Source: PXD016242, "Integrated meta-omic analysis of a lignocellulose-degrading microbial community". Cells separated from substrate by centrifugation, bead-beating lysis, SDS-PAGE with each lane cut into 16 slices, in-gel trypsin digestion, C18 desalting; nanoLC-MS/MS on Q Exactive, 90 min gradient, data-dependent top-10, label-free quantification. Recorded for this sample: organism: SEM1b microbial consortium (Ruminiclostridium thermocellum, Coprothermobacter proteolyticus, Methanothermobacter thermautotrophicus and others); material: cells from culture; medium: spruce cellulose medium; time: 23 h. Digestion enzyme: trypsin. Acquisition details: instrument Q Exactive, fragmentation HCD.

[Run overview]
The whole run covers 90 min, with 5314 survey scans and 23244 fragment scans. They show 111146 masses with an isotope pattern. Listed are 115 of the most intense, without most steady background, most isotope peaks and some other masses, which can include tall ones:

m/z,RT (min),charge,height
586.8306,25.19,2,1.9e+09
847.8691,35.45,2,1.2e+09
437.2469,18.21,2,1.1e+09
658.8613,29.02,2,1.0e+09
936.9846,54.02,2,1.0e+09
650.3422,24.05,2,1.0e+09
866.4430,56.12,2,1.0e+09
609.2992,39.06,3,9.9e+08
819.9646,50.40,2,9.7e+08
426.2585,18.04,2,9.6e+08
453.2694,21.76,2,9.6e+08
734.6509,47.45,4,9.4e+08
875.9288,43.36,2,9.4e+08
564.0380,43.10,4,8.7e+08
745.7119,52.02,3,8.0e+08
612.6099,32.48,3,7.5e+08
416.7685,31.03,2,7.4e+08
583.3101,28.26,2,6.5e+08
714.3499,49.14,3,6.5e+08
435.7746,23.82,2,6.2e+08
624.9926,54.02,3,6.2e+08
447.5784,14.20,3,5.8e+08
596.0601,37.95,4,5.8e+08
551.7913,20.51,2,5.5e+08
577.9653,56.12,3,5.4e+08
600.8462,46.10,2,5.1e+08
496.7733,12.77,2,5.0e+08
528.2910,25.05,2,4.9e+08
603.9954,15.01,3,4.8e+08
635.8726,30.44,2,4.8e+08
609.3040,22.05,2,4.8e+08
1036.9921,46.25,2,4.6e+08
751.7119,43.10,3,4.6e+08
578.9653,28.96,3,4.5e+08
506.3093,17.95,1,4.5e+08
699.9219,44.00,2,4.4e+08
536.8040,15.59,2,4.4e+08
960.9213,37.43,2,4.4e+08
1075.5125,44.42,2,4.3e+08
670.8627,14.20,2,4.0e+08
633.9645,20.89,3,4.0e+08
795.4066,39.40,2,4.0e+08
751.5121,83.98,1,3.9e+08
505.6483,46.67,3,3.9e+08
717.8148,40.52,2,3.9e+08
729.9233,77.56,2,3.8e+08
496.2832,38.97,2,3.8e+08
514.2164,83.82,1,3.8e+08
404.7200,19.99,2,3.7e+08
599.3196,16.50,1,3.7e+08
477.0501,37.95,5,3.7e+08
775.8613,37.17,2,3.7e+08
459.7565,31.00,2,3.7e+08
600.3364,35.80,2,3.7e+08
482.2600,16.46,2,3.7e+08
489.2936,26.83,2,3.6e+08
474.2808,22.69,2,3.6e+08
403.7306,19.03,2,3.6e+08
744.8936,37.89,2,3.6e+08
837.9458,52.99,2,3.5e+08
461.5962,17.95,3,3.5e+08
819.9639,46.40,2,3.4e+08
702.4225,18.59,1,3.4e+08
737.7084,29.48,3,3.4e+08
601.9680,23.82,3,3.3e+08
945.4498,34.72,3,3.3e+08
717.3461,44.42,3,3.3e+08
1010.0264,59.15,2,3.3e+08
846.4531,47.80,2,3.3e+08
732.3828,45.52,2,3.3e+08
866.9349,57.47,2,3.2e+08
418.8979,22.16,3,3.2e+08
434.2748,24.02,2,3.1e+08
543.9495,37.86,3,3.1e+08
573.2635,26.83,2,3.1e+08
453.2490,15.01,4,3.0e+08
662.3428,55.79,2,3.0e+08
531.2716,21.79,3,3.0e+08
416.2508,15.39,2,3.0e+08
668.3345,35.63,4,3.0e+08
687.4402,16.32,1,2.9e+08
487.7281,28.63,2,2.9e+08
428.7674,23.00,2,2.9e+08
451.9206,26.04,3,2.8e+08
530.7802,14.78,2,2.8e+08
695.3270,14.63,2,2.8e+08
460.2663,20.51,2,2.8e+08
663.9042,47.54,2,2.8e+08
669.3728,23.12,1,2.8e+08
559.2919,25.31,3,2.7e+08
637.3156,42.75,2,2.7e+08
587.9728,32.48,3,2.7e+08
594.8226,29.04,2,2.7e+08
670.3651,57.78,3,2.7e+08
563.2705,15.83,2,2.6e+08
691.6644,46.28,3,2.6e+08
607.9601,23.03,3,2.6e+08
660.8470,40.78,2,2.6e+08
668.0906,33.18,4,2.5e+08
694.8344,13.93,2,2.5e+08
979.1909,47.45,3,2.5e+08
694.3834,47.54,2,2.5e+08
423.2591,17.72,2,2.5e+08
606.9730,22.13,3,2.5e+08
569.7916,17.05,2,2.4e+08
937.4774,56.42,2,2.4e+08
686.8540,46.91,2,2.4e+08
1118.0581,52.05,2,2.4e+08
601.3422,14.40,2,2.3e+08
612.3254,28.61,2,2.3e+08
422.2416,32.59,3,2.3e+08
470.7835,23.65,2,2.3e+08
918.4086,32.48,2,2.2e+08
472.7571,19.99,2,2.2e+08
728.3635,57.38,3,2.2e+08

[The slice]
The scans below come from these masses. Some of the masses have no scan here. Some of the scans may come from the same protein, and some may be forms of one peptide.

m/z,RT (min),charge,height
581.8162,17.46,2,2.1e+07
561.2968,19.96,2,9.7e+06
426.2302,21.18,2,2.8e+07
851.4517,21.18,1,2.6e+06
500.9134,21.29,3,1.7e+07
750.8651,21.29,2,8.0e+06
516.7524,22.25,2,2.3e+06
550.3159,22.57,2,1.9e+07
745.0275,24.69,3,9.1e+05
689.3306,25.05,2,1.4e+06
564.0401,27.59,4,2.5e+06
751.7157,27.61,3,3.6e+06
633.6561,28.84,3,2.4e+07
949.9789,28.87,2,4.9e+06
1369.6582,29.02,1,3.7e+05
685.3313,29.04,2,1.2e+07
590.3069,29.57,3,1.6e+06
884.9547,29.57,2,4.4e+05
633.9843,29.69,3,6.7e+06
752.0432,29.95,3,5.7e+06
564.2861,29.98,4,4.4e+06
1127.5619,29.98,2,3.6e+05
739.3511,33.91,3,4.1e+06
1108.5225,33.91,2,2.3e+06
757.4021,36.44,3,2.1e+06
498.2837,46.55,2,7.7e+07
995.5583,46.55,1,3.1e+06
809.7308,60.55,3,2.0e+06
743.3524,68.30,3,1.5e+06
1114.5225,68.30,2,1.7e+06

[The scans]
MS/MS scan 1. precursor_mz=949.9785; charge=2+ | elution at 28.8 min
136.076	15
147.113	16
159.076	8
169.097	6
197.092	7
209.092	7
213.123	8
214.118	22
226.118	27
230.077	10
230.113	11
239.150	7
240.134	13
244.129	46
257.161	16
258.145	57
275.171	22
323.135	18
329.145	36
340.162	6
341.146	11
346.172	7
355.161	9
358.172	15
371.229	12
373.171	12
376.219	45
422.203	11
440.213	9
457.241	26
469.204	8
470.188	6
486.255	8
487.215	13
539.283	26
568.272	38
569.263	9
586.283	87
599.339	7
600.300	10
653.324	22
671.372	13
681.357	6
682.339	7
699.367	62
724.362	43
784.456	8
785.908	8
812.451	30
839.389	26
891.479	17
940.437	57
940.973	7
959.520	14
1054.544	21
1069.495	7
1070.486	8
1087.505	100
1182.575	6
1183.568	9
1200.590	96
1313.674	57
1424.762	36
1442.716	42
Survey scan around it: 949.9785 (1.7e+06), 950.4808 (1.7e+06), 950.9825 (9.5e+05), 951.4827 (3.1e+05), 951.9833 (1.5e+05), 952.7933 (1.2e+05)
Peak identities:
136.08	Y immonium
147.11	y1
197.09	b2-NH3
214.12	b2
230.08	int. ND
230.11	int. TQ
244.13	int. DK
257.16	y2-H2O
258.15	y2-NH3
275.17	y2
329.15	b3
355.16	int. DKE-H2O
358.17	int. NDK
371.23	int. KEI
373.17	int. DKE
376.22	y3
440.21	b4-NH3
457.24	b4
486.26	int. DKEI
487.22	int. NDKE
539.28	y4
568.27	b5-H2O
586.28	b5
653.32	y5
671.37	a6
681.36	b6-H2O
682.34	b6-NH3
699.37	b6
724.36	y6
784.46	a7
785.91	y13++
812.45	b7
839.39	y7
940.44	y8
940.97	p-H2O++
959.52	b8
1069.50	y9-H2O
1070.49	y9-NH3
1087.51	y9
1182.58	y10-H2O
1183.57	y10-NH3
1200.59	y10
1313.67	y11
1442.72	y12
Possible peptides:
* VNDKEILFTDANYTQK: 99%
From: Lipoprotein (Cthe_1098, A3DEF1, Acetivibrio thermocellus)

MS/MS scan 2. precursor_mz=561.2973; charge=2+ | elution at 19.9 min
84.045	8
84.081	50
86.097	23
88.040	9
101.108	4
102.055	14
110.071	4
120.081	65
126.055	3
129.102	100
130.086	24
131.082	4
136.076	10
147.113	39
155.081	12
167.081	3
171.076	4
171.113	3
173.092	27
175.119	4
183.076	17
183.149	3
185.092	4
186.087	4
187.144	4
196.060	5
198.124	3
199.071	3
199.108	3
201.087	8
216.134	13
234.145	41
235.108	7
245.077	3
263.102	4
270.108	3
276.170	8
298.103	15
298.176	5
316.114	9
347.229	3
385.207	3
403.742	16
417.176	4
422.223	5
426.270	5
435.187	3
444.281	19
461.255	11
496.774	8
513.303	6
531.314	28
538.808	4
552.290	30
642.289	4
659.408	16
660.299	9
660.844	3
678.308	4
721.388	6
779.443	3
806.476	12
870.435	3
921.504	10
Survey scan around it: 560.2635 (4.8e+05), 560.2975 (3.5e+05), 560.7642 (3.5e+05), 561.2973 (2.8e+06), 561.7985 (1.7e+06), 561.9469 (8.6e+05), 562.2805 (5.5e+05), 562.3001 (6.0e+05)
Peak identities:
84.05	E-H2O immonium
84.08	K-NH3 immonium
86.10	L/I immonium
88.04	D immonium
101.11	K immonium
102.06	a1
120.08	F immonium
129.10	y1-H2O
130.09	y1-NH3
147.11	y1
167.08	int. SP-H2O
173.09	a2
183.08	b2-H2O
185.09	int. SP
201.09	b2
216.13	y2-H2O
234.15	y2
235.11	int. DF-CO
263.10	int. DF
276.17	int. FK
298.10	b3-H2O
298.18	int. SPL
316.11	b3
347.23	y3
385.21	int. SPLS
403.74	y7++
426.27	y4-H2O
444.28	y4
461.26	y8++
496.77	y9++
513.30	y5-H2O
531.31	y5
552.29	p-H2O++
659.41	y6
660.30	b6-H2O
678.31	b6
806.48	y7
870.44	b8-H2O
921.50	y8
Possible peptides:
* EADFKSPLSK: 99%
From: Lipoprotein (Cthe_1098, A3DEF1, Acetivibrio thermocellus)

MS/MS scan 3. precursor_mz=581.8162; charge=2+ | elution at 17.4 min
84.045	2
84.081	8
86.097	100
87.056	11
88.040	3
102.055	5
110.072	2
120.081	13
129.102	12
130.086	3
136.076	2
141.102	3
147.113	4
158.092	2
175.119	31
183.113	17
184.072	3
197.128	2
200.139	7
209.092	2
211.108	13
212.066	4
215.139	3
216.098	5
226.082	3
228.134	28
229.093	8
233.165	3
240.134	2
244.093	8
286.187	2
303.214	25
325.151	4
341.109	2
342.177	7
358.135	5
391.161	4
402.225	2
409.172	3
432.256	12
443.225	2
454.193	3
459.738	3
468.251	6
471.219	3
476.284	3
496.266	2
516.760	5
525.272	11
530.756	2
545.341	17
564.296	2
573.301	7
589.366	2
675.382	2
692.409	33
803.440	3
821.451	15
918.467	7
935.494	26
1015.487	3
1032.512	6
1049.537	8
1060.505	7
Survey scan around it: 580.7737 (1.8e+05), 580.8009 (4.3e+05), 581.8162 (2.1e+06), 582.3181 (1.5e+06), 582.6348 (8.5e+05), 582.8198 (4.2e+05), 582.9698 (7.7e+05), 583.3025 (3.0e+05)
Peak identities:
84.05	E-H2O immonium
84.08	K-NH3 immonium
86.10	L/I immonium
87.06	N immonium
102.06	E immonium
120.08	F immonium
158.09	y1-NH3
175.12	y1
200.14	a2
211.11	b2-NH3
216.10	int. NE-CO
226.08	int. NE-H2O
228.13	b2
229.09	int. NN
244.09	int. NE
286.19	y2-NH3
303.21	y2
325.15	b3-NH3
342.18	b3
358.14	int. NNE
391.16	int. NEF
402.23	y6-H2O++
432.26	y3
443.23	a4
454.19	b4-NH3
459.74	y7-NH3++
468.25	y7++
471.22	b4
516.76	y8-NH3++
525.27	y8++
545.34	y4
573.30	p-NH3++
675.38	y5-NH3
692.41	y5
803.44	y6-H2O
821.45	y6
918.47	y7-NH3
935.49	y7
1032.51	y8-NH3
1049.54	y8
Possible peptides:
* LNNEFIEKR: 99%
From: Lipoprotein (Cthe_1098, A3DEF1, Acetivibrio thermocellus)

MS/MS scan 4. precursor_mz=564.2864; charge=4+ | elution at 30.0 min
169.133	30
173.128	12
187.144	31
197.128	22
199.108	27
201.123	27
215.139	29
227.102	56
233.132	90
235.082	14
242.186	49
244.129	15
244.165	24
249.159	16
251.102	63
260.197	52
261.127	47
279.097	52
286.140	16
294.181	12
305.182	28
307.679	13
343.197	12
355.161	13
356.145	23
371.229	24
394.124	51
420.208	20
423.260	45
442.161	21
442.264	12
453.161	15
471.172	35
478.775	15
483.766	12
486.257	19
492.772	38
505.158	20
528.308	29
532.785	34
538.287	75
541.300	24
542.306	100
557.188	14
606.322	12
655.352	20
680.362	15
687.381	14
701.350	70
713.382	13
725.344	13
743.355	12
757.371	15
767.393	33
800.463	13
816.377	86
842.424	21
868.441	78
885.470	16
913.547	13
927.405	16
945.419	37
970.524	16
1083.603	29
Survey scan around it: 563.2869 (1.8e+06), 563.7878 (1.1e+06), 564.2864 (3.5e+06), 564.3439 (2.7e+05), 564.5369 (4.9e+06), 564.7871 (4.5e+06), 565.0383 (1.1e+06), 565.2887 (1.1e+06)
Peak identities:
169.13	int. VP-CO
197.13	int. VP
199.11	int. PE-CO
227.10	int. PE
242.19	b2
244.13	int. DK
251.10	int. DY-CO
260.20	y2
279.10	int. DY
343.20	int. VDK
356.15	int. PEE
371.23	b3
394.12	int. DYD
423.26	y3
442.16	int. YDY
442.26	int. VDKV
471.17	int. PEED
483.77	b9-H2O++
486.26	b4
492.77	b9++
538.29	y4
542.31	b10++
557.19	int. DYDY
655.35	b12++
701.35	y5
757.37	b7
816.38	y6
868.44	b8-NH3
885.47	b8
927.41	y7-H2O
945.42	y7
1083.60	b10
Possible peptides:
* IKEN(+0.98)GVDKVVPEEDYDYIK: 98%
From: Lipoprotein (Cthe_1098, A3DEF1, Acetivibrio thermocellus)

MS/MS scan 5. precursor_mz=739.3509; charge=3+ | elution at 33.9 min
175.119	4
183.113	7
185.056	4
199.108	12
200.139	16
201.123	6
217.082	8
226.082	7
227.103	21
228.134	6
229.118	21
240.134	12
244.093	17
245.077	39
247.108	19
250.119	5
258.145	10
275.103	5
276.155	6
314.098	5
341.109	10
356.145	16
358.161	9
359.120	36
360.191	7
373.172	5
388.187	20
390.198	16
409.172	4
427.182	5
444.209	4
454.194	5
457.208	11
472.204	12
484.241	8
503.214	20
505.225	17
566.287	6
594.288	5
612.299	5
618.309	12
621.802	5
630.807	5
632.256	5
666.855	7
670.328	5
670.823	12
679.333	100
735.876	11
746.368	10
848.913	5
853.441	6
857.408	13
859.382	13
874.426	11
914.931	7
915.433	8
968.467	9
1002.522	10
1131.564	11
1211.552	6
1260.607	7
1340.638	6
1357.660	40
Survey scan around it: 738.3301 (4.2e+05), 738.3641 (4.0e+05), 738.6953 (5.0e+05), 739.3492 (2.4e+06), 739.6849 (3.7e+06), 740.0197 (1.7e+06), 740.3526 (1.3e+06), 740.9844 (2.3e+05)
Peak identities:
199.11	int. PE-CO
200.14	int. NI-CO
201.12	int. LD-CO
217.08	int. DE-CO
226.08	int. EN-H2O
227.10	int. PE
228.13	int. NI
229.12	int. LD
244.09	int. EN
245.08	int. DE
247.11	a2
258.15	y2-H2O
275.10	b2
276.16	y2
341.11	int. DEN-H2O
356.15	int. PEE
358.16	int. LDE
359.12	int. DEN
360.19	a3
373.17	y3-NH3
388.19	b3
390.20	y3
472.20	int. LDEN
484.24	int. PEEK
503.21	b4
505.23	y4
566.29	y9++
612.30	int. PEEKQ
618.31	y5
621.80	y10-H2O++
630.81	y10++
632.26	b5
670.33	y11-H2O++
670.82	y11-NH3++
679.33	y11++
735.88	y12++
746.37	y6
848.91	y14-NH3++
859.38	b7
874.43	y7
914.93	y15++
915.43	y15++ 13C
1002.52	y8
1131.56	y9
1260.61	y10
1340.64	y11-NH3
1357.66	y11
Possible peptides:
* (-17.03)-QYLDENIPEEKQQLDNEK: 99%
From: Lipoprotein (Cthe_1098, A3DEF1, Acetivibrio thermocellus)

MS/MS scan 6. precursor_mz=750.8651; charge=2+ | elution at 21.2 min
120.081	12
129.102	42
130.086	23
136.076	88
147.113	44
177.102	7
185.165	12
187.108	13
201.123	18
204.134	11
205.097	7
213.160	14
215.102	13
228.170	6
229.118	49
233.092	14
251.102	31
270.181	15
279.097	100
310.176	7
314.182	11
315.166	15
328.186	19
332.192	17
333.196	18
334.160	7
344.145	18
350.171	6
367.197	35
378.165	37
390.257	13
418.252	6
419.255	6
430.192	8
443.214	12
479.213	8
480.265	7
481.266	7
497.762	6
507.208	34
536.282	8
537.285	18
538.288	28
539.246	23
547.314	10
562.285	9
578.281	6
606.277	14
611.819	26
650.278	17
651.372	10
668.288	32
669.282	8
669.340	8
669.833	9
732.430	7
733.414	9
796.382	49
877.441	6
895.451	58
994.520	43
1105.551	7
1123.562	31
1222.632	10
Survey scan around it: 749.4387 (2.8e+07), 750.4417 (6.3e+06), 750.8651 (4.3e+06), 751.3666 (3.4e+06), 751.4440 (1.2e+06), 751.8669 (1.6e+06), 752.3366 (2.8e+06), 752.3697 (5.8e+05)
Peak identities:
129.10	y1-H2O
130.09	y1-NH3
136.08	Y immonium
147.11	y1
187.11	int. DV-CO
201.12	int. VE-CO
215.10	int. DV
228.17	int. VK
229.12	int. VE
251.10	a2
279.10	b2
310.18	y2
315.17	int. KEG
328.19	int. VEV
344.15	int. DVE
350.17	a3
367.20	y3
378.17	b3
430.19	int. KEGD
443.21	int. DVEV
479.21	a4
497.76	y9++
507.21	b4
539.25	y5
562.29	y10++
578.28	a5
606.28	b5
611.82	y11++
650.28	y6-H2O
668.29	y6
796.38	y7
877.44	y8-H2O
895.45	y8
994.52	y9
1105.55	y10-H2O
1123.56	y10
1222.63	y11
Possible peptides:
* YDVEVVKEGDGYK: 99%
From: Lipoprotein (Cthe_1098, A3DEF1, Acetivibrio thermocellus)

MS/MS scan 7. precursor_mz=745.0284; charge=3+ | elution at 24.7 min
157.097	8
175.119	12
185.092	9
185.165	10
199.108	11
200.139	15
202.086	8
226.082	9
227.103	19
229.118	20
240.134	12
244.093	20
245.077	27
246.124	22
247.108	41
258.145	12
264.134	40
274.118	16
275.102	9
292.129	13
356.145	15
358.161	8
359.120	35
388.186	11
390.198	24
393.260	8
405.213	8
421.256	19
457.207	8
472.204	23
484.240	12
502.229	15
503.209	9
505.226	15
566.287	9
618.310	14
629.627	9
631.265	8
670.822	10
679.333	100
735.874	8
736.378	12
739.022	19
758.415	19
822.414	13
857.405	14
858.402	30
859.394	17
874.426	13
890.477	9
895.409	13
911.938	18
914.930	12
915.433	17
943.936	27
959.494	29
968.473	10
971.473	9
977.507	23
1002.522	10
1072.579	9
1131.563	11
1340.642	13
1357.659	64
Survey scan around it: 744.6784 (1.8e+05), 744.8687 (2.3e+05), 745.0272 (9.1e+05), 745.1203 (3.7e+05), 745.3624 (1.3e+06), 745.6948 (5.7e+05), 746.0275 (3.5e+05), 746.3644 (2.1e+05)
Against scan 5, the neutral mass is about 17.03 Da heavier. Recurring here: scan 5's y7, y8, y9, y9++, y11, y11++, y12++ and y15++. Shifted by that mass: that scan's b2 to 292.13, b3 to 405.21.
Peak identities:
199.11	int. PE-CO
226.08	int. EN-H2O
227.10	int. PE
229.12	int. LD
244.09	int. EN
245.08	int. DE
258.15	y2-H2O
264.13	a2
274.12	b2-H2O
275.10	b2-NH3
292.13	b2
356.15	int. PEE
358.16	int. LDE
359.12	int. DEN
388.19	b3-NH3
390.20	y3
405.21	b3
472.20	int. LDEN
484.24	int. PEEK
502.23	b4-H2O
503.21	b4-NH3
505.23	y4
566.29	y9++
618.31	y5
670.82	y11-NH3++
679.33	y11++
735.87	y12++
736.38	y12++ 13C
739.02	p-H2O+++
858.40	b7-H2O
874.43	y7
914.93	y15++
915.43	y15++ 13C
971.47	y16++
1002.52	y8
1131.56	y9
1340.64	y11-NH3
1357.66	y11
Possible peptides:
* QYLDENIPEEKQQLDNEK: 99%
From: Lipoprotein (Cthe_1098, A3DEF1, Acetivibrio thermocellus)

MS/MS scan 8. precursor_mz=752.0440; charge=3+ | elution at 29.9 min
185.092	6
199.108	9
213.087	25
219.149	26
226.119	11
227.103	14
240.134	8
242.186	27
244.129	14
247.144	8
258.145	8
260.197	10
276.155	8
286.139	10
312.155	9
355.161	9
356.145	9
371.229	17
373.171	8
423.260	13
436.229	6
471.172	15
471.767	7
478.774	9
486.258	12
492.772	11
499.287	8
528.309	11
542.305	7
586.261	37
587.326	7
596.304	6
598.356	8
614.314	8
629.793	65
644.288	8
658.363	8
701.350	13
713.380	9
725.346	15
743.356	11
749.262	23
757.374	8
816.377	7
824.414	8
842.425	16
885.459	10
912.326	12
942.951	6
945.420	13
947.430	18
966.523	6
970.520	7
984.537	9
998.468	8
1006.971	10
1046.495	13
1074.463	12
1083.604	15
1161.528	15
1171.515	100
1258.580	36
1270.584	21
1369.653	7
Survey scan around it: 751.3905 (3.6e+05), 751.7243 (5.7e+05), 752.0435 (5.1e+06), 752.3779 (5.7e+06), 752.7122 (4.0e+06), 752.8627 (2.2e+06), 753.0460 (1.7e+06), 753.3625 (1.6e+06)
Same neutral mass as scan 4, at another charge and at about the same time. Shared peaks include that scan's b9++, b10, b10++, y2, y3, y5, y6 and y7.
Peak identities:
199.11	int. PE-CO
227.10	int. PE
240.13	int. KE-H2O
242.19	b2
244.13	int. DK
258.15	int. KE
260.20	y2
355.16	int. KEN(+0.98)-H2O
356.15	int. PEE
371.23	b3
373.17	int. KEN(+0.98)
423.26	y3
471.17	int. PEED
486.26	b4
492.77	b9++
542.31	b10++
586.26	y9++
701.35	y5
749.26	int. PEEDYD
757.37	b7
816.38	y6
945.42	y7
966.52	b9-H2O
984.54	b9
1006.97	y17++
1074.46	y8
1083.60	b10
1171.52	y9
1270.58	y10
1369.65	y11
Possible peptides:
* IKEN(+0.98)GVDKVVPEEDYDYIK: 98%
From: Lipoprotein (Cthe_1098, A3DEF1, Acetivibrio thermocellus)

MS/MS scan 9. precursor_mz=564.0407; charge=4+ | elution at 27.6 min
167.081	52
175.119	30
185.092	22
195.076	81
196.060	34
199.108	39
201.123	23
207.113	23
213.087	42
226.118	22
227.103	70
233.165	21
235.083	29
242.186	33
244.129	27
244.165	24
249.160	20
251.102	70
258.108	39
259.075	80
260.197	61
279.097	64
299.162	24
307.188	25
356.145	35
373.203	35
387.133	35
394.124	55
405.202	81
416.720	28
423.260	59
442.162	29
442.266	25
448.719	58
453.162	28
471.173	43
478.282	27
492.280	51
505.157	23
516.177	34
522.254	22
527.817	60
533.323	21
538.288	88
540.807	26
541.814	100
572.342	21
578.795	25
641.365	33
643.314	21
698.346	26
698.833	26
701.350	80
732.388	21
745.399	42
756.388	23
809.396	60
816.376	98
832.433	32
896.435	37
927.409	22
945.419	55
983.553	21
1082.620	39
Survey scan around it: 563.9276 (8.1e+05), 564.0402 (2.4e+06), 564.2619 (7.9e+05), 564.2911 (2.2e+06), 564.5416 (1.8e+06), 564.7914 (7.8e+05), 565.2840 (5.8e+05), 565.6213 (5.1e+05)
Relative to scan 8, the neutral mass is about 0.98 Da lighter. The peaks in common include that scan's b2, y2, y3, y5, y6 and y7. Moved by the same mass, divided by the ion's charge: that scan's b7 to 756.39, b9 to 983.55, b9++ to 492.28, b10 to 1082.62, b10++ to 541.81.
Peak identities:
242.19	b2
260.20	y2
356.15	int. PEE
394.12	int. DYD
423.26	y3
442.16	int. YDY
442.27	int. VDKV
471.17	int. PEED
492.28	b9++
538.29	y4
541.81	b10++
641.37	b6
701.35	y5
756.39	b7
816.38	y6
927.41	y7-H2O
945.42	y7
983.55	b9
1082.62	b10
Possible peptides:
* IKENGVDKVVPEEDYDYIK: 99%
From: Lipoprotein (Cthe_1098, A3DEF1, Acetivibrio thermocellus)

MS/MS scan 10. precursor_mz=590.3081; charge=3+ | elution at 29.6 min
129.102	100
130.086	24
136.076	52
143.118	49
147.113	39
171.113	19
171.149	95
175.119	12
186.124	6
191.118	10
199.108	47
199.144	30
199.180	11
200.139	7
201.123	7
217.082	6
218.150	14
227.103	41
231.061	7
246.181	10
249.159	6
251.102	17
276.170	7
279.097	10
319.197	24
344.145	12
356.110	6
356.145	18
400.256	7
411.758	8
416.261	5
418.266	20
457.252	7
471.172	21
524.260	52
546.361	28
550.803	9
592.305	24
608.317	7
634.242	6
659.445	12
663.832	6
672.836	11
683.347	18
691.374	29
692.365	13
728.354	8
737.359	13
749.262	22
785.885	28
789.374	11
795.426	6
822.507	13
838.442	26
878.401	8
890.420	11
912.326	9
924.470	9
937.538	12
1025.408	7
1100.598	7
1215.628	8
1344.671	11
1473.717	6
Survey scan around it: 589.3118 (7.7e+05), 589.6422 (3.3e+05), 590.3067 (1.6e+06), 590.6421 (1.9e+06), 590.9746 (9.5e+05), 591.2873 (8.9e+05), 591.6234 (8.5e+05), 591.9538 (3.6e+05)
Peak identities:
129.10	y1-H2O
130.09	y1-NH3
136.08	Y immonium
147.11	y1
171.15	a2
199.11	int. PE-CO
199.14	b2
200.14	y2-H2O
201.12	y2-NH3
218.15	y2
227.10	int. PE
251.10	int. DY-CO
279.10	int. DY
319.20	y3
356.15	int. PEE
400.26	y4-H2O
411.76	y7++
418.27	y4
471.17	int. PEED
524.26	y13+++
546.36	y5
550.80	y9++
608.32	y10++
659.45	y6
663.83	y11-H2O++
672.84	y11++
728.35	y12-H2O++
737.36	y12++
749.26	int. PEEDYD
785.89	y13++
822.51	y7
937.54	y8
1100.60	y9
1215.63	y10
1344.67	y11
1473.72	y12
Possible peptides:
* VVPEEDYDYIKVTAK: 99%
From: Lipoprotein (Cthe_1098, A3DEF1, Acetivibrio thermocellus)

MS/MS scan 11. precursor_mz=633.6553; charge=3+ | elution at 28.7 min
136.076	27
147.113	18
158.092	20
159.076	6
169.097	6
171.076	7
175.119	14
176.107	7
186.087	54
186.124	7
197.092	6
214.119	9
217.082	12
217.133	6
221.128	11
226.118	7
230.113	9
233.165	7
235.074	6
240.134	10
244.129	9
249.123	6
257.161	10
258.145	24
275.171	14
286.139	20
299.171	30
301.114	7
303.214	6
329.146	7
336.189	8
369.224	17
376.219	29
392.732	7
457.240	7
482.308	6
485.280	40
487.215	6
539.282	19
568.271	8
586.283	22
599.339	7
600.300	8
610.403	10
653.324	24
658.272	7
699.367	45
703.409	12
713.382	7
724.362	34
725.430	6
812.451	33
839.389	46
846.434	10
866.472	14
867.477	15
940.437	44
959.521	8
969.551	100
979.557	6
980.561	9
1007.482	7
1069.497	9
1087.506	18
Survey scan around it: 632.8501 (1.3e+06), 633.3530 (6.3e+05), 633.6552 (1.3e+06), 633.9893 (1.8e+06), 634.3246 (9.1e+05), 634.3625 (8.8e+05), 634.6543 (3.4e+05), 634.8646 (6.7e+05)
The same neutral mass as scan 1, at another charge and at about the same time. Shared peaks include that scan's y2, y3, y4, y5, y6, y7, y8 and y9.
Peak identities:
136.08	Y immonium
147.11	y1
186.12	a2
197.09	b2-NH3
214.12	b2
217.08	int. TD
221.13	int. FT-CO
230.11	int. TQ
244.13	int. DK
249.12	int. FT
257.16	y2-H2O
258.15	y2-NH3
275.17	y2
301.11	int. DAN
329.15	b3
376.22	y3
457.24	b4
487.22	int. NDKE
539.28	y4
568.27	b5-H2O
586.28	b5
653.32	y5
699.37	b6
724.36	y6
812.45	b7
839.39	y7
940.44	y8
959.52	b8
1069.50	y9-H2O
1087.51	y9
Possible peptides:
* VNDKEILFTDANYTQK: 99%
From: Lipoprotein (Cthe_1098, A3DEF1, Acetivibrio thermocellus)
Probable second peptide in the scan: NAIPFDKLPPR, charge 2, m/z 634.36; its peaks: y1 175.12, b2 186.09, b3 299.17, y3 369.22, y4 482.31, y5 610.40, y6 725.43, y8 969.55

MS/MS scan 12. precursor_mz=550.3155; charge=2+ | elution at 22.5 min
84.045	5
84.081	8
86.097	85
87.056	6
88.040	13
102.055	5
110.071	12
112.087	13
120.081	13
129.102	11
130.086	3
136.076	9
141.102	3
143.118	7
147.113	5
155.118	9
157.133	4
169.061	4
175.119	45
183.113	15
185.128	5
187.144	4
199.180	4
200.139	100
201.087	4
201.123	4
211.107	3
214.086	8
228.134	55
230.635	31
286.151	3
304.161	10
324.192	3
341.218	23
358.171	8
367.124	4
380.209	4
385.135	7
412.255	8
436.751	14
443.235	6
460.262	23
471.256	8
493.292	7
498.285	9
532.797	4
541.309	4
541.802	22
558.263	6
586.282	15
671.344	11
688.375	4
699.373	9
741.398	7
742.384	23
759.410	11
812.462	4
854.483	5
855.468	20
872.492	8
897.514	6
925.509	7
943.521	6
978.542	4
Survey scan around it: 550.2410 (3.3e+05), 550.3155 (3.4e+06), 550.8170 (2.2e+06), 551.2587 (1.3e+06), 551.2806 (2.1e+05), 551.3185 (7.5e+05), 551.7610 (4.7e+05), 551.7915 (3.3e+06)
Peak identities:
84.05	E-H2O immonium
86.10	L/I immonium
87.06	a1
88.04	D immonium
102.06	E immonium
112.09	R-NH3 immonium
157.13	int. LA-CO
175.12	y1
185.13	int. LA
200.14	a2
211.11	b2-NH3
228.13	b2
286.15	y2-H2O
304.16	y2
324.19	b3-NH3
341.22	b3
380.21	y6++
412.26	b4
436.75	y7++
443.24	y3-NH3
460.26	y3
493.29	y8++
541.31	p-H2O++
541.80	p-NH3++
558.26	y4-NH3
671.34	y5-NH3
688.38	y5
741.40	y6-H2O
742.38	y6-NH3
759.41	y6
854.48	y7-H2O
855.47	y7-NH3
872.49	y7
897.51	a8
925.51	b8
Possible peptides:
* NLLALDRER: 99%
From: Lipoprotein (Cthe_1098, A3DEF1, Acetivibrio thermocellus)

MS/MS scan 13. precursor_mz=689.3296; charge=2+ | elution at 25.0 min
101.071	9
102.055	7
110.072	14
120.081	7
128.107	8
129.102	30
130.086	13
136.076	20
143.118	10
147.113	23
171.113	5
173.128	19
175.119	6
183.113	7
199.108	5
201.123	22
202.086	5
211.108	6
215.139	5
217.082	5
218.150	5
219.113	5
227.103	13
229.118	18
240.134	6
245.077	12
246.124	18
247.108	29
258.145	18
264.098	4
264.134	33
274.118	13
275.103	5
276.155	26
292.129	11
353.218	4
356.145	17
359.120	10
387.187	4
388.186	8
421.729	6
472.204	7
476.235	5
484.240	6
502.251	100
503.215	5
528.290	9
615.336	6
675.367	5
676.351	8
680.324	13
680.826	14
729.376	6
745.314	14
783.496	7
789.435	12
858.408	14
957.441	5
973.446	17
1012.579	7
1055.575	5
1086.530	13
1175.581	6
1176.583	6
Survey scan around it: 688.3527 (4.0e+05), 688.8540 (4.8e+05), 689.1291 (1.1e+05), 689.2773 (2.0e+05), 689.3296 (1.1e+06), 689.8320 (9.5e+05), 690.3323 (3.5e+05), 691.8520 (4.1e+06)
Peak identities:
101.07	a1
102.06	E immonium
129.10	y1-H2O
130.09	y1-NH3
136.08	Y immonium
147.11	y1
199.11	int. PE-CO
201.12	int. LD-CO
217.08	int. DE-CO
227.10	int. PE
229.12	int. LD
245.08	int. DE
258.15	y2-H2O
264.13	a2
274.12	b2-H2O
275.10	b2-NH3
276.16	y2
292.13	b2
356.15	int. PEE
359.12	int. DEN
387.19	y3-H2O
388.19	b3-NH3
472.20	int. LDEN
484.24	y4-H2O
502.25	y4
503.22	b4-NH3
615.34	y5
680.32	p-H2O++
680.83	p-H2O++ 13C
729.38	y6
745.31	b6-H2O
1086.53	y9
Possible peptides:
* QYLDENIPEEK: 99%
From: Lipoprotein (Cthe_1098, A3DEF1, Acetivibrio thermocellus)

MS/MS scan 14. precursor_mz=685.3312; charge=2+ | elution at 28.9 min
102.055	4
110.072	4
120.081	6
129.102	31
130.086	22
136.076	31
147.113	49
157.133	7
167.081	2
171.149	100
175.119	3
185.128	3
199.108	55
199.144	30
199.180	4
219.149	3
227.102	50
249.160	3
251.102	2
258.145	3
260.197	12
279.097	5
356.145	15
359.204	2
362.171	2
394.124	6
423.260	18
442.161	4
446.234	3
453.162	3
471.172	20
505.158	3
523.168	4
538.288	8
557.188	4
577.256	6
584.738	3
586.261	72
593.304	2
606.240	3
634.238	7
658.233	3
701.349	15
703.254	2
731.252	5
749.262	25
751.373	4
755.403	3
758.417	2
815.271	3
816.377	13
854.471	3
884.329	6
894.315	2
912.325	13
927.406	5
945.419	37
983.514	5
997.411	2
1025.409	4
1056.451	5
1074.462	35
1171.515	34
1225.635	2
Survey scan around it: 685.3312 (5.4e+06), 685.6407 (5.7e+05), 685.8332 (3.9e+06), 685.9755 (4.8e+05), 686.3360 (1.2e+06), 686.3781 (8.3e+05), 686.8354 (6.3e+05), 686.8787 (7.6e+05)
Relative to scan 10, this peptide measures about 399.25 Da lighter. The peaks in common include that scan's b2 and y1. Moved by the same mass: that scan's y6 to 260.20 (y2 here), y7 to 423.26 (y3 here), y8 to 538.29 (y4 here), y9 to 701.35 (y5 here), y10 to 816.38 (y6 here).
Peak identities:
102.06	E immonium
129.10	y1-H2O
130.09	y1-NH3
136.08	Y immonium
147.11	y1
171.15	a2
199.11	int. PE-CO
199.14	b2
227.10	int. PE
251.10	int. DY-CO
260.20	y2
279.10	int. DY
356.15	int. PEE
394.12	int. DYD
423.26	y3
442.16	int. YDY
471.17	int. PEED
523.17	int. EDYD
538.29	y4
557.19	int. DYDY
577.26	y9-H2O++
586.26	y9++
634.24	int. PEEDY
701.35	y5
749.26	int. PEEDYD
816.38	y6
927.41	y7-H2O
945.42	y7
1056.45	y8-H2O
1074.46	y8
1171.52	y9
Possible peptides:
* VVPEEDYDYIK: 99%
From: Lipoprotein (Cthe_1098, A3DEF1, Acetivibrio thermocellus)

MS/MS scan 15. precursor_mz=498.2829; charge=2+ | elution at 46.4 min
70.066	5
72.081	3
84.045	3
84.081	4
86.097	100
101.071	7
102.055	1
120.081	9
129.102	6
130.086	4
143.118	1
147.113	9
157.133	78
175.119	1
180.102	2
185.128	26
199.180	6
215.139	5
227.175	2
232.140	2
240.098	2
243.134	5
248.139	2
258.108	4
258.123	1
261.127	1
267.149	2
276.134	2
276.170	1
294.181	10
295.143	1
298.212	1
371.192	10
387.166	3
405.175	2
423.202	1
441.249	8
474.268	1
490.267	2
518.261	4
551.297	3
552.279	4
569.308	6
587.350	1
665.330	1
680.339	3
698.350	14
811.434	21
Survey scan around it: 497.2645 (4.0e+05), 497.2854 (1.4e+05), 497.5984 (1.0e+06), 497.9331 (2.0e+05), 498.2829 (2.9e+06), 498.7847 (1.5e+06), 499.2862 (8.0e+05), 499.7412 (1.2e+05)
Peak identities:
84.05	E-H2O immonium
84.08	K-NH3 immonium
86.10	L/I immonium
101.07	Q immonium
102.06	E immonium
120.08	F immonium
129.10	y1-H2O
130.09	y1-NH3
147.11	y1
157.13	a2
185.13	b2
199.18	int. LL-CO
215.14	int. LE-CO
227.18	int. LL
240.10	int. EQ-H2O
243.13	int. LE
248.14	int. QF-CO
258.11	int. EQ
267.15	int. FF-CO
276.13	int. QF
276.17	y2-H2O
294.18	y2
295.14	int. FF
298.21	b3
371.19	int. LEQ
387.17	int. EQF-H2O
405.18	int. EQF
423.20	int. QFF
441.25	y3
518.26	int. LEQF
551.30	y4-H2O
552.28	y4-NH3
569.31	y4
680.34	y5-H2O
698.35	y5
811.43	y6
Possible peptides:
* ALLEQFFK: 99%
From: Lipoprotein (Cthe_1098, A3DEF1, Acetivibrio thermocellus)

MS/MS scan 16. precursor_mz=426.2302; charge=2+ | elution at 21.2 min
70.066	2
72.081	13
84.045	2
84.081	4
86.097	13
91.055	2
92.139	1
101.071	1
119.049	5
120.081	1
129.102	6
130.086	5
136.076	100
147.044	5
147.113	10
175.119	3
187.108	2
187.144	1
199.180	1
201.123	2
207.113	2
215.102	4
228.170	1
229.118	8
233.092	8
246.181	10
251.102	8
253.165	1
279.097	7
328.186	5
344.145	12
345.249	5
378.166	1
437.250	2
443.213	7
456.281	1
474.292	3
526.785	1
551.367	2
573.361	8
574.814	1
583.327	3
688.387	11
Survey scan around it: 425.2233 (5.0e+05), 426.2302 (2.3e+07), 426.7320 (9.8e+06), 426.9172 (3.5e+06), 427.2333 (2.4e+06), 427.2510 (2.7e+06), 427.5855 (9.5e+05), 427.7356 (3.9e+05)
Compared with scan 6, this peptide measures about 649.27 Da lighter. Shared peaks include scan 6's b2, b3 and y1. Moved by the same mass: scan 6's y8 to 246.18 (y2 here), y9 to 345.25 (y3 here), y10 to 474.29 (y4 here), y11 to 573.36 (y5 here).
Peak identities:
72.08	V immonium
84.05	E-H2O immonium
84.08	K-NH3 immonium
129.10	y1-H2O
130.09	y1-NH3
136.08	Y immonium
147.11	y1
187.11	int. DV-CO
201.12	int. VE-CO
215.10	int. DV
228.17	y2-H2O
229.12	int. VE
246.18	y2
251.10	a2
279.10	b2
328.19	int. VEV
344.15	int. DVE
345.25	y3
378.17	b3
443.21	int. DVEV
456.28	y4-H2O
474.29	y4
573.36	y5
688.39	y6
Possible peptides:
* YDVEVVK: 99%
From: Lipoprotein (Cthe_1098, A3DEF1, Acetivibrio thermocellus)

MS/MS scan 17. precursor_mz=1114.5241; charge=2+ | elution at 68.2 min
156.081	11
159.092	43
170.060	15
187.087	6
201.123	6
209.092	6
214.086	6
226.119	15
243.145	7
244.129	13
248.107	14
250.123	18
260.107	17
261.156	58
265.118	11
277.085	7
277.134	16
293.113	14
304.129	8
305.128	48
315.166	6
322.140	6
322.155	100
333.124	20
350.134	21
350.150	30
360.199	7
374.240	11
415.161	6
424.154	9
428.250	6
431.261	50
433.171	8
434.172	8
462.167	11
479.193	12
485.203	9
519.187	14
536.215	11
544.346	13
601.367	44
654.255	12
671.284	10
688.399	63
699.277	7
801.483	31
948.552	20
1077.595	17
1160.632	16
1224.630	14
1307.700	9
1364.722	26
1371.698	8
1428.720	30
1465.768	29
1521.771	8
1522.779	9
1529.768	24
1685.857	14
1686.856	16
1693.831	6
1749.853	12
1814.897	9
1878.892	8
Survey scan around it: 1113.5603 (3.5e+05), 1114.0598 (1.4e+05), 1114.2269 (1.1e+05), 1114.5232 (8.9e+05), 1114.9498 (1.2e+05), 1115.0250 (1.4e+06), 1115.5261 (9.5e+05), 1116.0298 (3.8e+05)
Peak identities:
159.09	W immonium
201.12	int. LS
243.15	y2-H2O
244.13	y2-NH3
261.16	y2
265.12	int. YT
277.09	int. M(+15.99)E
293.11	int. YE
304.13	int. GYT-H2O
315.17	int. SGLG
322.14	int. GYT
322.16	a2
350.13	int. YEG
350.15	b2
374.24	y3
424.15	int. FM(+15.99)E
431.26	y4
479.19	b3
536.22	b4
544.35	y5
601.37	y6
671.28	a5
688.40	y7
699.28	b5
801.48	y8
948.55	y9
1077.60	y10
1160.63	y11-CH4SO
1224.63	y11
1307.70	y12-CH4SO
1364.72	y13-CH4SO
1371.70	y12
1428.72	y13
1465.77	y14-CH4SO
1529.77	y14
1685.86	y16-CH4SO
1686.86	y16-CH4SO 13C
1749.85	y16
1814.90	y17-CH4SO
1878.89	y17
Possible peptides:
* WYEGYTGFM(+15.99)EFLSGLGINK: 99%
From: Lipoprotein (Cthe_1098, A3DEF1, Acetivibrio thermocellus)

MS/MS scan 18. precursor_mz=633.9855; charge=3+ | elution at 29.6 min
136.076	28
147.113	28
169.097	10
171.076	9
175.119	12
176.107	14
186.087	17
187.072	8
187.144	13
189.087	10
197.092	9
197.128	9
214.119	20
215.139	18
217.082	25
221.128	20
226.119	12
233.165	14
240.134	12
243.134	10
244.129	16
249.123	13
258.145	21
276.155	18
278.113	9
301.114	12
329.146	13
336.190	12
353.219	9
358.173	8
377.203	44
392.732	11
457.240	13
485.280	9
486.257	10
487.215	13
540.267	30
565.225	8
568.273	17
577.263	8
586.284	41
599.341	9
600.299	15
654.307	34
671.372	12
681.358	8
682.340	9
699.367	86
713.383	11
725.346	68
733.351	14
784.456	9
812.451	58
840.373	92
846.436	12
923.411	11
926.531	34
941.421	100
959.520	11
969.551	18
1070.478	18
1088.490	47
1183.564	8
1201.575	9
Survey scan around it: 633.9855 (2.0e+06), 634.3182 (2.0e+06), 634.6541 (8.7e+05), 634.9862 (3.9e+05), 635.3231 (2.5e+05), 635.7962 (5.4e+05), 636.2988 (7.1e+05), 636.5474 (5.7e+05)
Against scan 11, this peptide measures about 0.99 Da heavier. The peaks in common include that scan's b2, b3, b4, b5, b6, b7, b8 and y1. Shifted by that mass: scan 11's y2 to 276.16, y3 to 377.20, y4 to 540.27, y5 to 654.31, y6 to 725.35.
Peak identities:
136.08	Y immonium
147.11	y1
186.09	int. AN
187.07	int. DA
189.09	int. TD-CO
197.09	b2-NH3
214.12	b2
215.14	int. EI-CO
217.08	int. TD
221.13	int. FT-CO
243.13	int. EI
244.13	int. DK
249.12	int. FT
258.15	y2-H2O
276.16	y2
278.11	int. NY
301.11	int. DAN
329.15	b3
358.17	int. NDK
377.20	y3
457.24	b4
486.26	int. DKEI
487.22	int. NDKE
540.27	y4
568.27	b5-H2O
586.28	b5
654.31	y5
671.37	a6
681.36	b6-H2O
682.34	b6-NH3
699.37	b6
725.35	y6
784.46	a7
812.45	b7
840.37	y7
923.41	y8-H2O
941.42	y8
959.52	b8
1070.48	y9-H2O
1088.49	y9
1183.56	y10-H2O
1201.58	y10
Possible peptides:
* VNDKEILFTDANYTQ(+0.98)K: 99%
From: Lipoprotein (Cthe_1098, A3DEF1, Acetivibrio thermocellus)

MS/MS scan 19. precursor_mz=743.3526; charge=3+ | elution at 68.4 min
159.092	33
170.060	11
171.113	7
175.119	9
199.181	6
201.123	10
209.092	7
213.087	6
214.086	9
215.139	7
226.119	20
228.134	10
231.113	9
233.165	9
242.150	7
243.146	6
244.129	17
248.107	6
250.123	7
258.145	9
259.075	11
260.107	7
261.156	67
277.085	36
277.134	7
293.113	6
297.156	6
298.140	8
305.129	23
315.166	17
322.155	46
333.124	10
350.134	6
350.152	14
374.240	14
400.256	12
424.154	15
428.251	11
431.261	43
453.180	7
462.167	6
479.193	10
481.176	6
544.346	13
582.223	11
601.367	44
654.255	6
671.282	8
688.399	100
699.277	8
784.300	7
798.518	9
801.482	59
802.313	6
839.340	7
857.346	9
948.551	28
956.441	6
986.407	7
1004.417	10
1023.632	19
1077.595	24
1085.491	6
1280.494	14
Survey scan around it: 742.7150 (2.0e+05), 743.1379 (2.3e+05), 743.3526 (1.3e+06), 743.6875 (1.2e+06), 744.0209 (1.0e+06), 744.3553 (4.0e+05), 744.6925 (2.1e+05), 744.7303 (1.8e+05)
Same neutral mass as scan 17, at another charge and at about the same time. Recurring here: scan 17's y3, y4, y5, y6, y7, y8, y9 and y10.
Peak identities:
159.09	W immonium
171.11	int. GL
201.12	int. LS
228.13	int. IN
243.15	y2-H2O
244.13	y2-NH3
258.15	int. LSG
259.08	int. M(+15.99)E-H2O
261.16	y2
277.09	int. M(+15.99)E
293.11	int. YE
315.17	int. SGLG
322.16	a2
350.13	int. YEG
350.15	b2
374.24	y3
424.15	int. FM(+15.99)E
431.26	y4
453.18	int. TGFM(+15.99)
479.19	b3
481.18	int. GFM(+15.99)E
544.35	y5
601.37	y6
671.28	a5
688.40	y7
699.28	b5
801.48	y8
839.34	b7-H2O
857.35	b7
948.55	y9
986.41	b8-H2O
1004.42	b8
1077.60	y10
1280.49	b10
Possible peptides:
* WYEGYTGFM(+15.99)EFLSGLGINK: 99%
From: Lipoprotein (Cthe_1098, A3DEF1, Acetivibrio thermocellus)

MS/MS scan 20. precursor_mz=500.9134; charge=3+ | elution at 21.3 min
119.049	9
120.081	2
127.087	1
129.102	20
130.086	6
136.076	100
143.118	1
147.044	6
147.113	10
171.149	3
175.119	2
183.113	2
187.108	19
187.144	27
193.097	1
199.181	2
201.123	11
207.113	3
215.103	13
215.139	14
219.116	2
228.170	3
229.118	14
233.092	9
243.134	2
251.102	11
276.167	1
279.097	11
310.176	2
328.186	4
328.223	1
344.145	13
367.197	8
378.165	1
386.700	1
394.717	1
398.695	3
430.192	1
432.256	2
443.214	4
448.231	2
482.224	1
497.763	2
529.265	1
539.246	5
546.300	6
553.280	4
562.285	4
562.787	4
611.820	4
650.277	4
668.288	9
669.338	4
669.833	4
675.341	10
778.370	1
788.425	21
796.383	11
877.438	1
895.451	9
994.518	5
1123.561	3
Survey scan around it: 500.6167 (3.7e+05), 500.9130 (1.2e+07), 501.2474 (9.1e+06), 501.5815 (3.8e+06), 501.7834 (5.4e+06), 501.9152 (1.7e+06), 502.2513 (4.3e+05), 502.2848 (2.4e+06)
The same neutral mass as scan 6, at another charge and at about the same time. Shared peaks include scan 6's y6, y7, y8, y9, y9++, y10, y10++ and y11++.
Peak identities:
129.10	y1-H2O
130.09	y1-NH3
136.08	Y immonium
147.11	y1
187.11	int. DV-CO
201.12	int. VE-CO
215.10	int. DV
228.17	int. VK
229.12	int. VE
251.10	a2
279.10	b2
310.18	y2
328.19	int. VEV
344.15	int. DVE
367.20	y3
378.17	b3
398.70	y7++
430.19	int. KEGD
443.21	int. DVEV
448.23	y8++
482.22	y4
497.76	y9++
539.25	y5
553.28	y10-H2O++
562.29	y10++
562.79	y10++ 13C
611.82	y11++
650.28	y6-H2O
668.29	y6
669.34	y12++
778.37	y7-H2O
796.38	y7
877.44	y8-H2O
895.45	y8
994.52	y9
1123.56	y10
Possible peptides:
* YDVEVVKEGDGYK: 99%
From: Lipoprotein (Cthe_1098, A3DEF1, Acetivibrio thermocellus)

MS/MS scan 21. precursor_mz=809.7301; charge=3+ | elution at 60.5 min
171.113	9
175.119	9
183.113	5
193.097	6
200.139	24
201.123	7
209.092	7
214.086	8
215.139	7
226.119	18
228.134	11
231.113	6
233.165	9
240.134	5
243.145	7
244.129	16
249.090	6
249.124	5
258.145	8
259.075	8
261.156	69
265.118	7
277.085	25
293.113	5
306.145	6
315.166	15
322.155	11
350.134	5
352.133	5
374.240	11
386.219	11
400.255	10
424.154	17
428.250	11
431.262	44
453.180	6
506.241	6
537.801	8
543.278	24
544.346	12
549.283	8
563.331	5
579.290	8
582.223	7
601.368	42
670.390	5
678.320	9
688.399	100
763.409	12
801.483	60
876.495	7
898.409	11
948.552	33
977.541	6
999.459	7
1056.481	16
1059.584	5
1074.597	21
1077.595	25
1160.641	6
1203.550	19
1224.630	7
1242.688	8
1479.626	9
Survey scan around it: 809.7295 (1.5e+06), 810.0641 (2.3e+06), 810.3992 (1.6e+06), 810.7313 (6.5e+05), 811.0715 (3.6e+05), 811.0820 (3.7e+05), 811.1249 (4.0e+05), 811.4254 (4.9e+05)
Against scan 19, the neutral mass is about 199.13 Da heavier. Shared peaks include scan 19's y3, y4, y5, y6, y7, y8, y9 and y10. Shifted by that mass: that scan's b2 to 549.28 (b4 here), b3 to 678.32 (b5 here), b5 to 898.41 (b7 here), b7 to 1056.48 (b9 here), b8 to 1203.55 (b10 here).
Peak identities:
171.11	int. GL
183.11	b2-NH3
200.14	b2
201.12	int. LS
228.13	int. IN
240.13	int. LSG-H2O
243.15	y2-H2O
244.13	y2-NH3
249.09	int. M(+15.99)E-CO
258.15	int. LSG
259.08	int. M(+15.99)E-H2O
261.16	y2
265.12	int. YT
277.09	int. M(+15.99)E
293.11	int. YE
306.15	int. TGF
315.17	int. SGLG
350.13	int. YEG
352.13	int. GFM(+15.99)
374.24	y3
386.22	b3
424.15	int. FM(+15.99)E
431.26	y4
453.18	int. TGFM(+15.99)
544.35	y5
549.28	b4
601.37	y6
670.39	y7-H2O
678.32	b5
688.40	y7
801.48	y8
898.41	b7
948.55	y9
999.46	b8
1056.48	b9
1059.58	y10-H2O
1077.60	y10
1203.55	b10
1224.63	y11
1479.63	b12
Possible peptides:
* AKWYEGYTGFM(+15.99)EFLSGLGINK: 99%
From: Lipoprotein (Cthe_1098, A3DEF1, Acetivibrio thermocellus)

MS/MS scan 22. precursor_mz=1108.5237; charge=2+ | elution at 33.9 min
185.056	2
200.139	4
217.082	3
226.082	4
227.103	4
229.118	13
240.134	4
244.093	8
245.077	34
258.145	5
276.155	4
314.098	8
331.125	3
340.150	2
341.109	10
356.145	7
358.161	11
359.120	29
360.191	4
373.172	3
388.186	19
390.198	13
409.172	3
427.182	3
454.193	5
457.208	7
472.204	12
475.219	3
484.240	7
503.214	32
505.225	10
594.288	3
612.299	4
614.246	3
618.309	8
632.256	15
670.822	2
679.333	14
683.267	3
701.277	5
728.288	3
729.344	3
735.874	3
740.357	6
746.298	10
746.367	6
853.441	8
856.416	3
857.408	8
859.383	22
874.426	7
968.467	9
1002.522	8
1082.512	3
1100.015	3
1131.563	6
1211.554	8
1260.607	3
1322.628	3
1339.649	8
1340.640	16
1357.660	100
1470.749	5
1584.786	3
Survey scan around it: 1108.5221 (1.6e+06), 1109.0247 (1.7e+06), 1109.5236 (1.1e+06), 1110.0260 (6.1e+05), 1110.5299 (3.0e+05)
Same neutral mass as scan 5, in a different charge state and at about the same time. Shared peaks include scan 5's y6, y7, y8, y9, y10, y11, y11++ and y12++.
Peak identities:
217.08	int. DE-CO
226.08	int. EN-H2O
227.10	int. PE
229.12	int. LD
244.09	int. EN
245.08	int. DE
258.15	y2-H2O
276.16	y2
340.15	int. LDE-H2O
341.11	int. DEN-H2O
356.15	int. PEE
358.16	int. LDE
359.12	int. DEN
360.19	a3
373.17	y3-NH3
388.19	b3
390.20	y3
472.20	int. LDEN
475.22	a4
484.24	int. PEEK
503.21	b4
505.23	y4
612.30	int. PEEKQ
614.25	b5-H2O
618.31	y5
632.26	b5
670.82	y11-NH3++
679.33	y11++
728.29	b6-H2O
729.34	y6-NH3
735.87	y12++
740.36	int. PEEKQQ
746.30	b6
746.37	y6
856.42	b14++
859.38	b7
874.43	y7
1002.52	y8
1100.02	p-NH3++
1131.56	y9
1260.61	y10
1339.65	y11-H2O
1340.64	y11-NH3
1357.66	y11
1470.75	y12
1584.79	y13
Possible peptides:
* (-17.03)-QYLDENIPEEKQQLDNEK: 99%
From: Lipoprotein (Cthe_1098, A3DEF1, Acetivibrio thermocellus)

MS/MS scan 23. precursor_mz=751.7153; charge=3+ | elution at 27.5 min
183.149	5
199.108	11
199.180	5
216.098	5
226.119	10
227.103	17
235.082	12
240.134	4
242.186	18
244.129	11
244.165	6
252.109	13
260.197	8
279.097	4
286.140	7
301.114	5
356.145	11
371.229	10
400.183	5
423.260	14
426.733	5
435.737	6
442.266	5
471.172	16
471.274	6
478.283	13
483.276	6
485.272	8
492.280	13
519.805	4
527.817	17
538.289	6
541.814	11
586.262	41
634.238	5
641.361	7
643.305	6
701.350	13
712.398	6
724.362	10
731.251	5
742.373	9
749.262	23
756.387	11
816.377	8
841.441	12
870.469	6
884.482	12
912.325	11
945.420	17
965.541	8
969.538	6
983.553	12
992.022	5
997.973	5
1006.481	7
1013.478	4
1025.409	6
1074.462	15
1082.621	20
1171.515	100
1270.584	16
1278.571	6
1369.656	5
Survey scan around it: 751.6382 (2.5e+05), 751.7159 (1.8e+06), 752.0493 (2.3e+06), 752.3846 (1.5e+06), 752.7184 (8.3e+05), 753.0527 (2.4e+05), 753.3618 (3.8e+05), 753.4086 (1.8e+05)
The same neutral mass as scan 9, at another charge and at about the same time. The peaks in common include scan 9's b10, b10++, y2, y3, y4, y5, y6 and y7.
Peak identities:
199.11	int. PE-CO
227.10	int. PE
242.19	b2
244.13	int. DK
260.20	y2
279.10	int. DY
301.11	int. ENG
356.15	int. PEE
371.23	b3
400.18	y6-NH3++
423.26	y3
442.27	int. VDKV
471.17	int. PEED
483.28	b9-H2O++
485.27	b4
492.28	b9++
538.29	y4
541.81	b10++
586.26	y9++
634.24	int. PEEDY
641.36	b6
701.35	y5
749.26	int. PEEDYD
756.39	b7
816.38	y6
884.48	b8
945.42	y7
965.54	b9-H2O
983.55	b9
997.97	y17-NH3++
1006.48	y17++
1074.46	y8
1082.62	b10
1171.52	y9
1270.58	y10
1369.66	y11
Possible peptides:
* IKENGVDKVVPEEDYDYIK: 99%
From: Lipoprotein (Cthe_1098, A3DEF1, Acetivibrio thermocellus)

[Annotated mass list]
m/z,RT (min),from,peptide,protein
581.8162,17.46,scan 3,LNNEFIEKR,Lipoprotein (A3DEF1)
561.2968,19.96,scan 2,EADFKSPLSK,Lipoprotein (A3DEF1)
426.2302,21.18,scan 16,YDVEVVK,Lipoprotein (A3DEF1)
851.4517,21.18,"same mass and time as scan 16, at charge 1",YDVEVVK,Lipoprotein (A3DEF1)
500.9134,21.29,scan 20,YDVEVVKEGDGYK,Lipoprotein (A3DEF1)
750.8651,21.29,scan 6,YDVEVVKEGDGYK,Lipoprotein (A3DEF1)
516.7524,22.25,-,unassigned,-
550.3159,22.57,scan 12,NLLALDRER,Lipoprotein (A3DEF1)
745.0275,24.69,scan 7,QYLDENIPEEKQQLDNEK,Lipoprotein (A3DEF1)
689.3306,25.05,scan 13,QYLDENIPEEK,Lipoprotein (A3DEF1)
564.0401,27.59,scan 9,IKENGVDKVVPEEDYDYIK,Lipoprotein (A3DEF1)
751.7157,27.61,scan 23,IKENGVDKVVPEEDYDYIK,Lipoprotein (A3DEF1)
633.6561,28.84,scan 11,VNDKEILFTDANYTQK,Lipoprotein (A3DEF1)
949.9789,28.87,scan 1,VNDKEILFTDANYTQK,Lipoprotein (A3DEF1)
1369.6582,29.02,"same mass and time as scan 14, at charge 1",VVPEEDYDYIK,Lipoprotein (A3DEF1)
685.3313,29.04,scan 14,VVPEEDYDYIK,Lipoprotein (A3DEF1)
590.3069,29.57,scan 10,VVPEEDYDYIKVTAK,Lipoprotein (A3DEF1)
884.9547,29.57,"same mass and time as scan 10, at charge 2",VVPEEDYDYIKVTAK,Lipoprotein (A3DEF1)
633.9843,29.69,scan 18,VNDKEILFTDANYTQ(+0.98)K,Lipoprotein (A3DEF1)
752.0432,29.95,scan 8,IKEN(+0.98)GVDKVVPEEDYDYIK,Lipoprotein (A3DEF1)
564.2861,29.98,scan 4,IKEN(+0.98)GVDKVVPEEDYDYIK,Lipoprotein (A3DEF1)
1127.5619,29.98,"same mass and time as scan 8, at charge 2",IKEN(+0.98)GVDKVVPEEDYDYIK,Lipoprotein (A3DEF1)
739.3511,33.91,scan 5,(-17.03)-QYLDENIPEEKQQLDNEK,Lipoprotein (A3DEF1)
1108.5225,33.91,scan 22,(-17.03)-QYLDENIPEEKQQLDNEK,Lipoprotein (A3DEF1)
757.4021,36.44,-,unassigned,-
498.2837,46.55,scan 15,ALLEQFFK,Lipoprotein (A3DEF1)
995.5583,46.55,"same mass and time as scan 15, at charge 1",ALLEQFFK,Lipoprotein (A3DEF1)
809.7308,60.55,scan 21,AKWYEGYTGFM(+15.99)EFLSGLGINK,Lipoprotein (A3DEF1)
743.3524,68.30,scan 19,WYEGYTGFM(+15.99)EFLSGLGINK,Lipoprotein (A3DEF1)
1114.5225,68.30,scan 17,WYEGYTGFM(+15.99)EFLSGLGINK,Lipoprotein (A3DEF1)

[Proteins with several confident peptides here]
- Scans 1, 2, 3, 4, 5, 6, 7, 8, 9, 10, 11, 12, 13, 14, 15, 16, 17, 18, 19, 20, 21, 22 and 23: 14 peptides of Lipoprotein (Cthe_1098, A3DEF1, Acetivibrio thermocellus). These scans cover residues 179-214, 220-229, 234-277 and 283-319 of its 429 residues.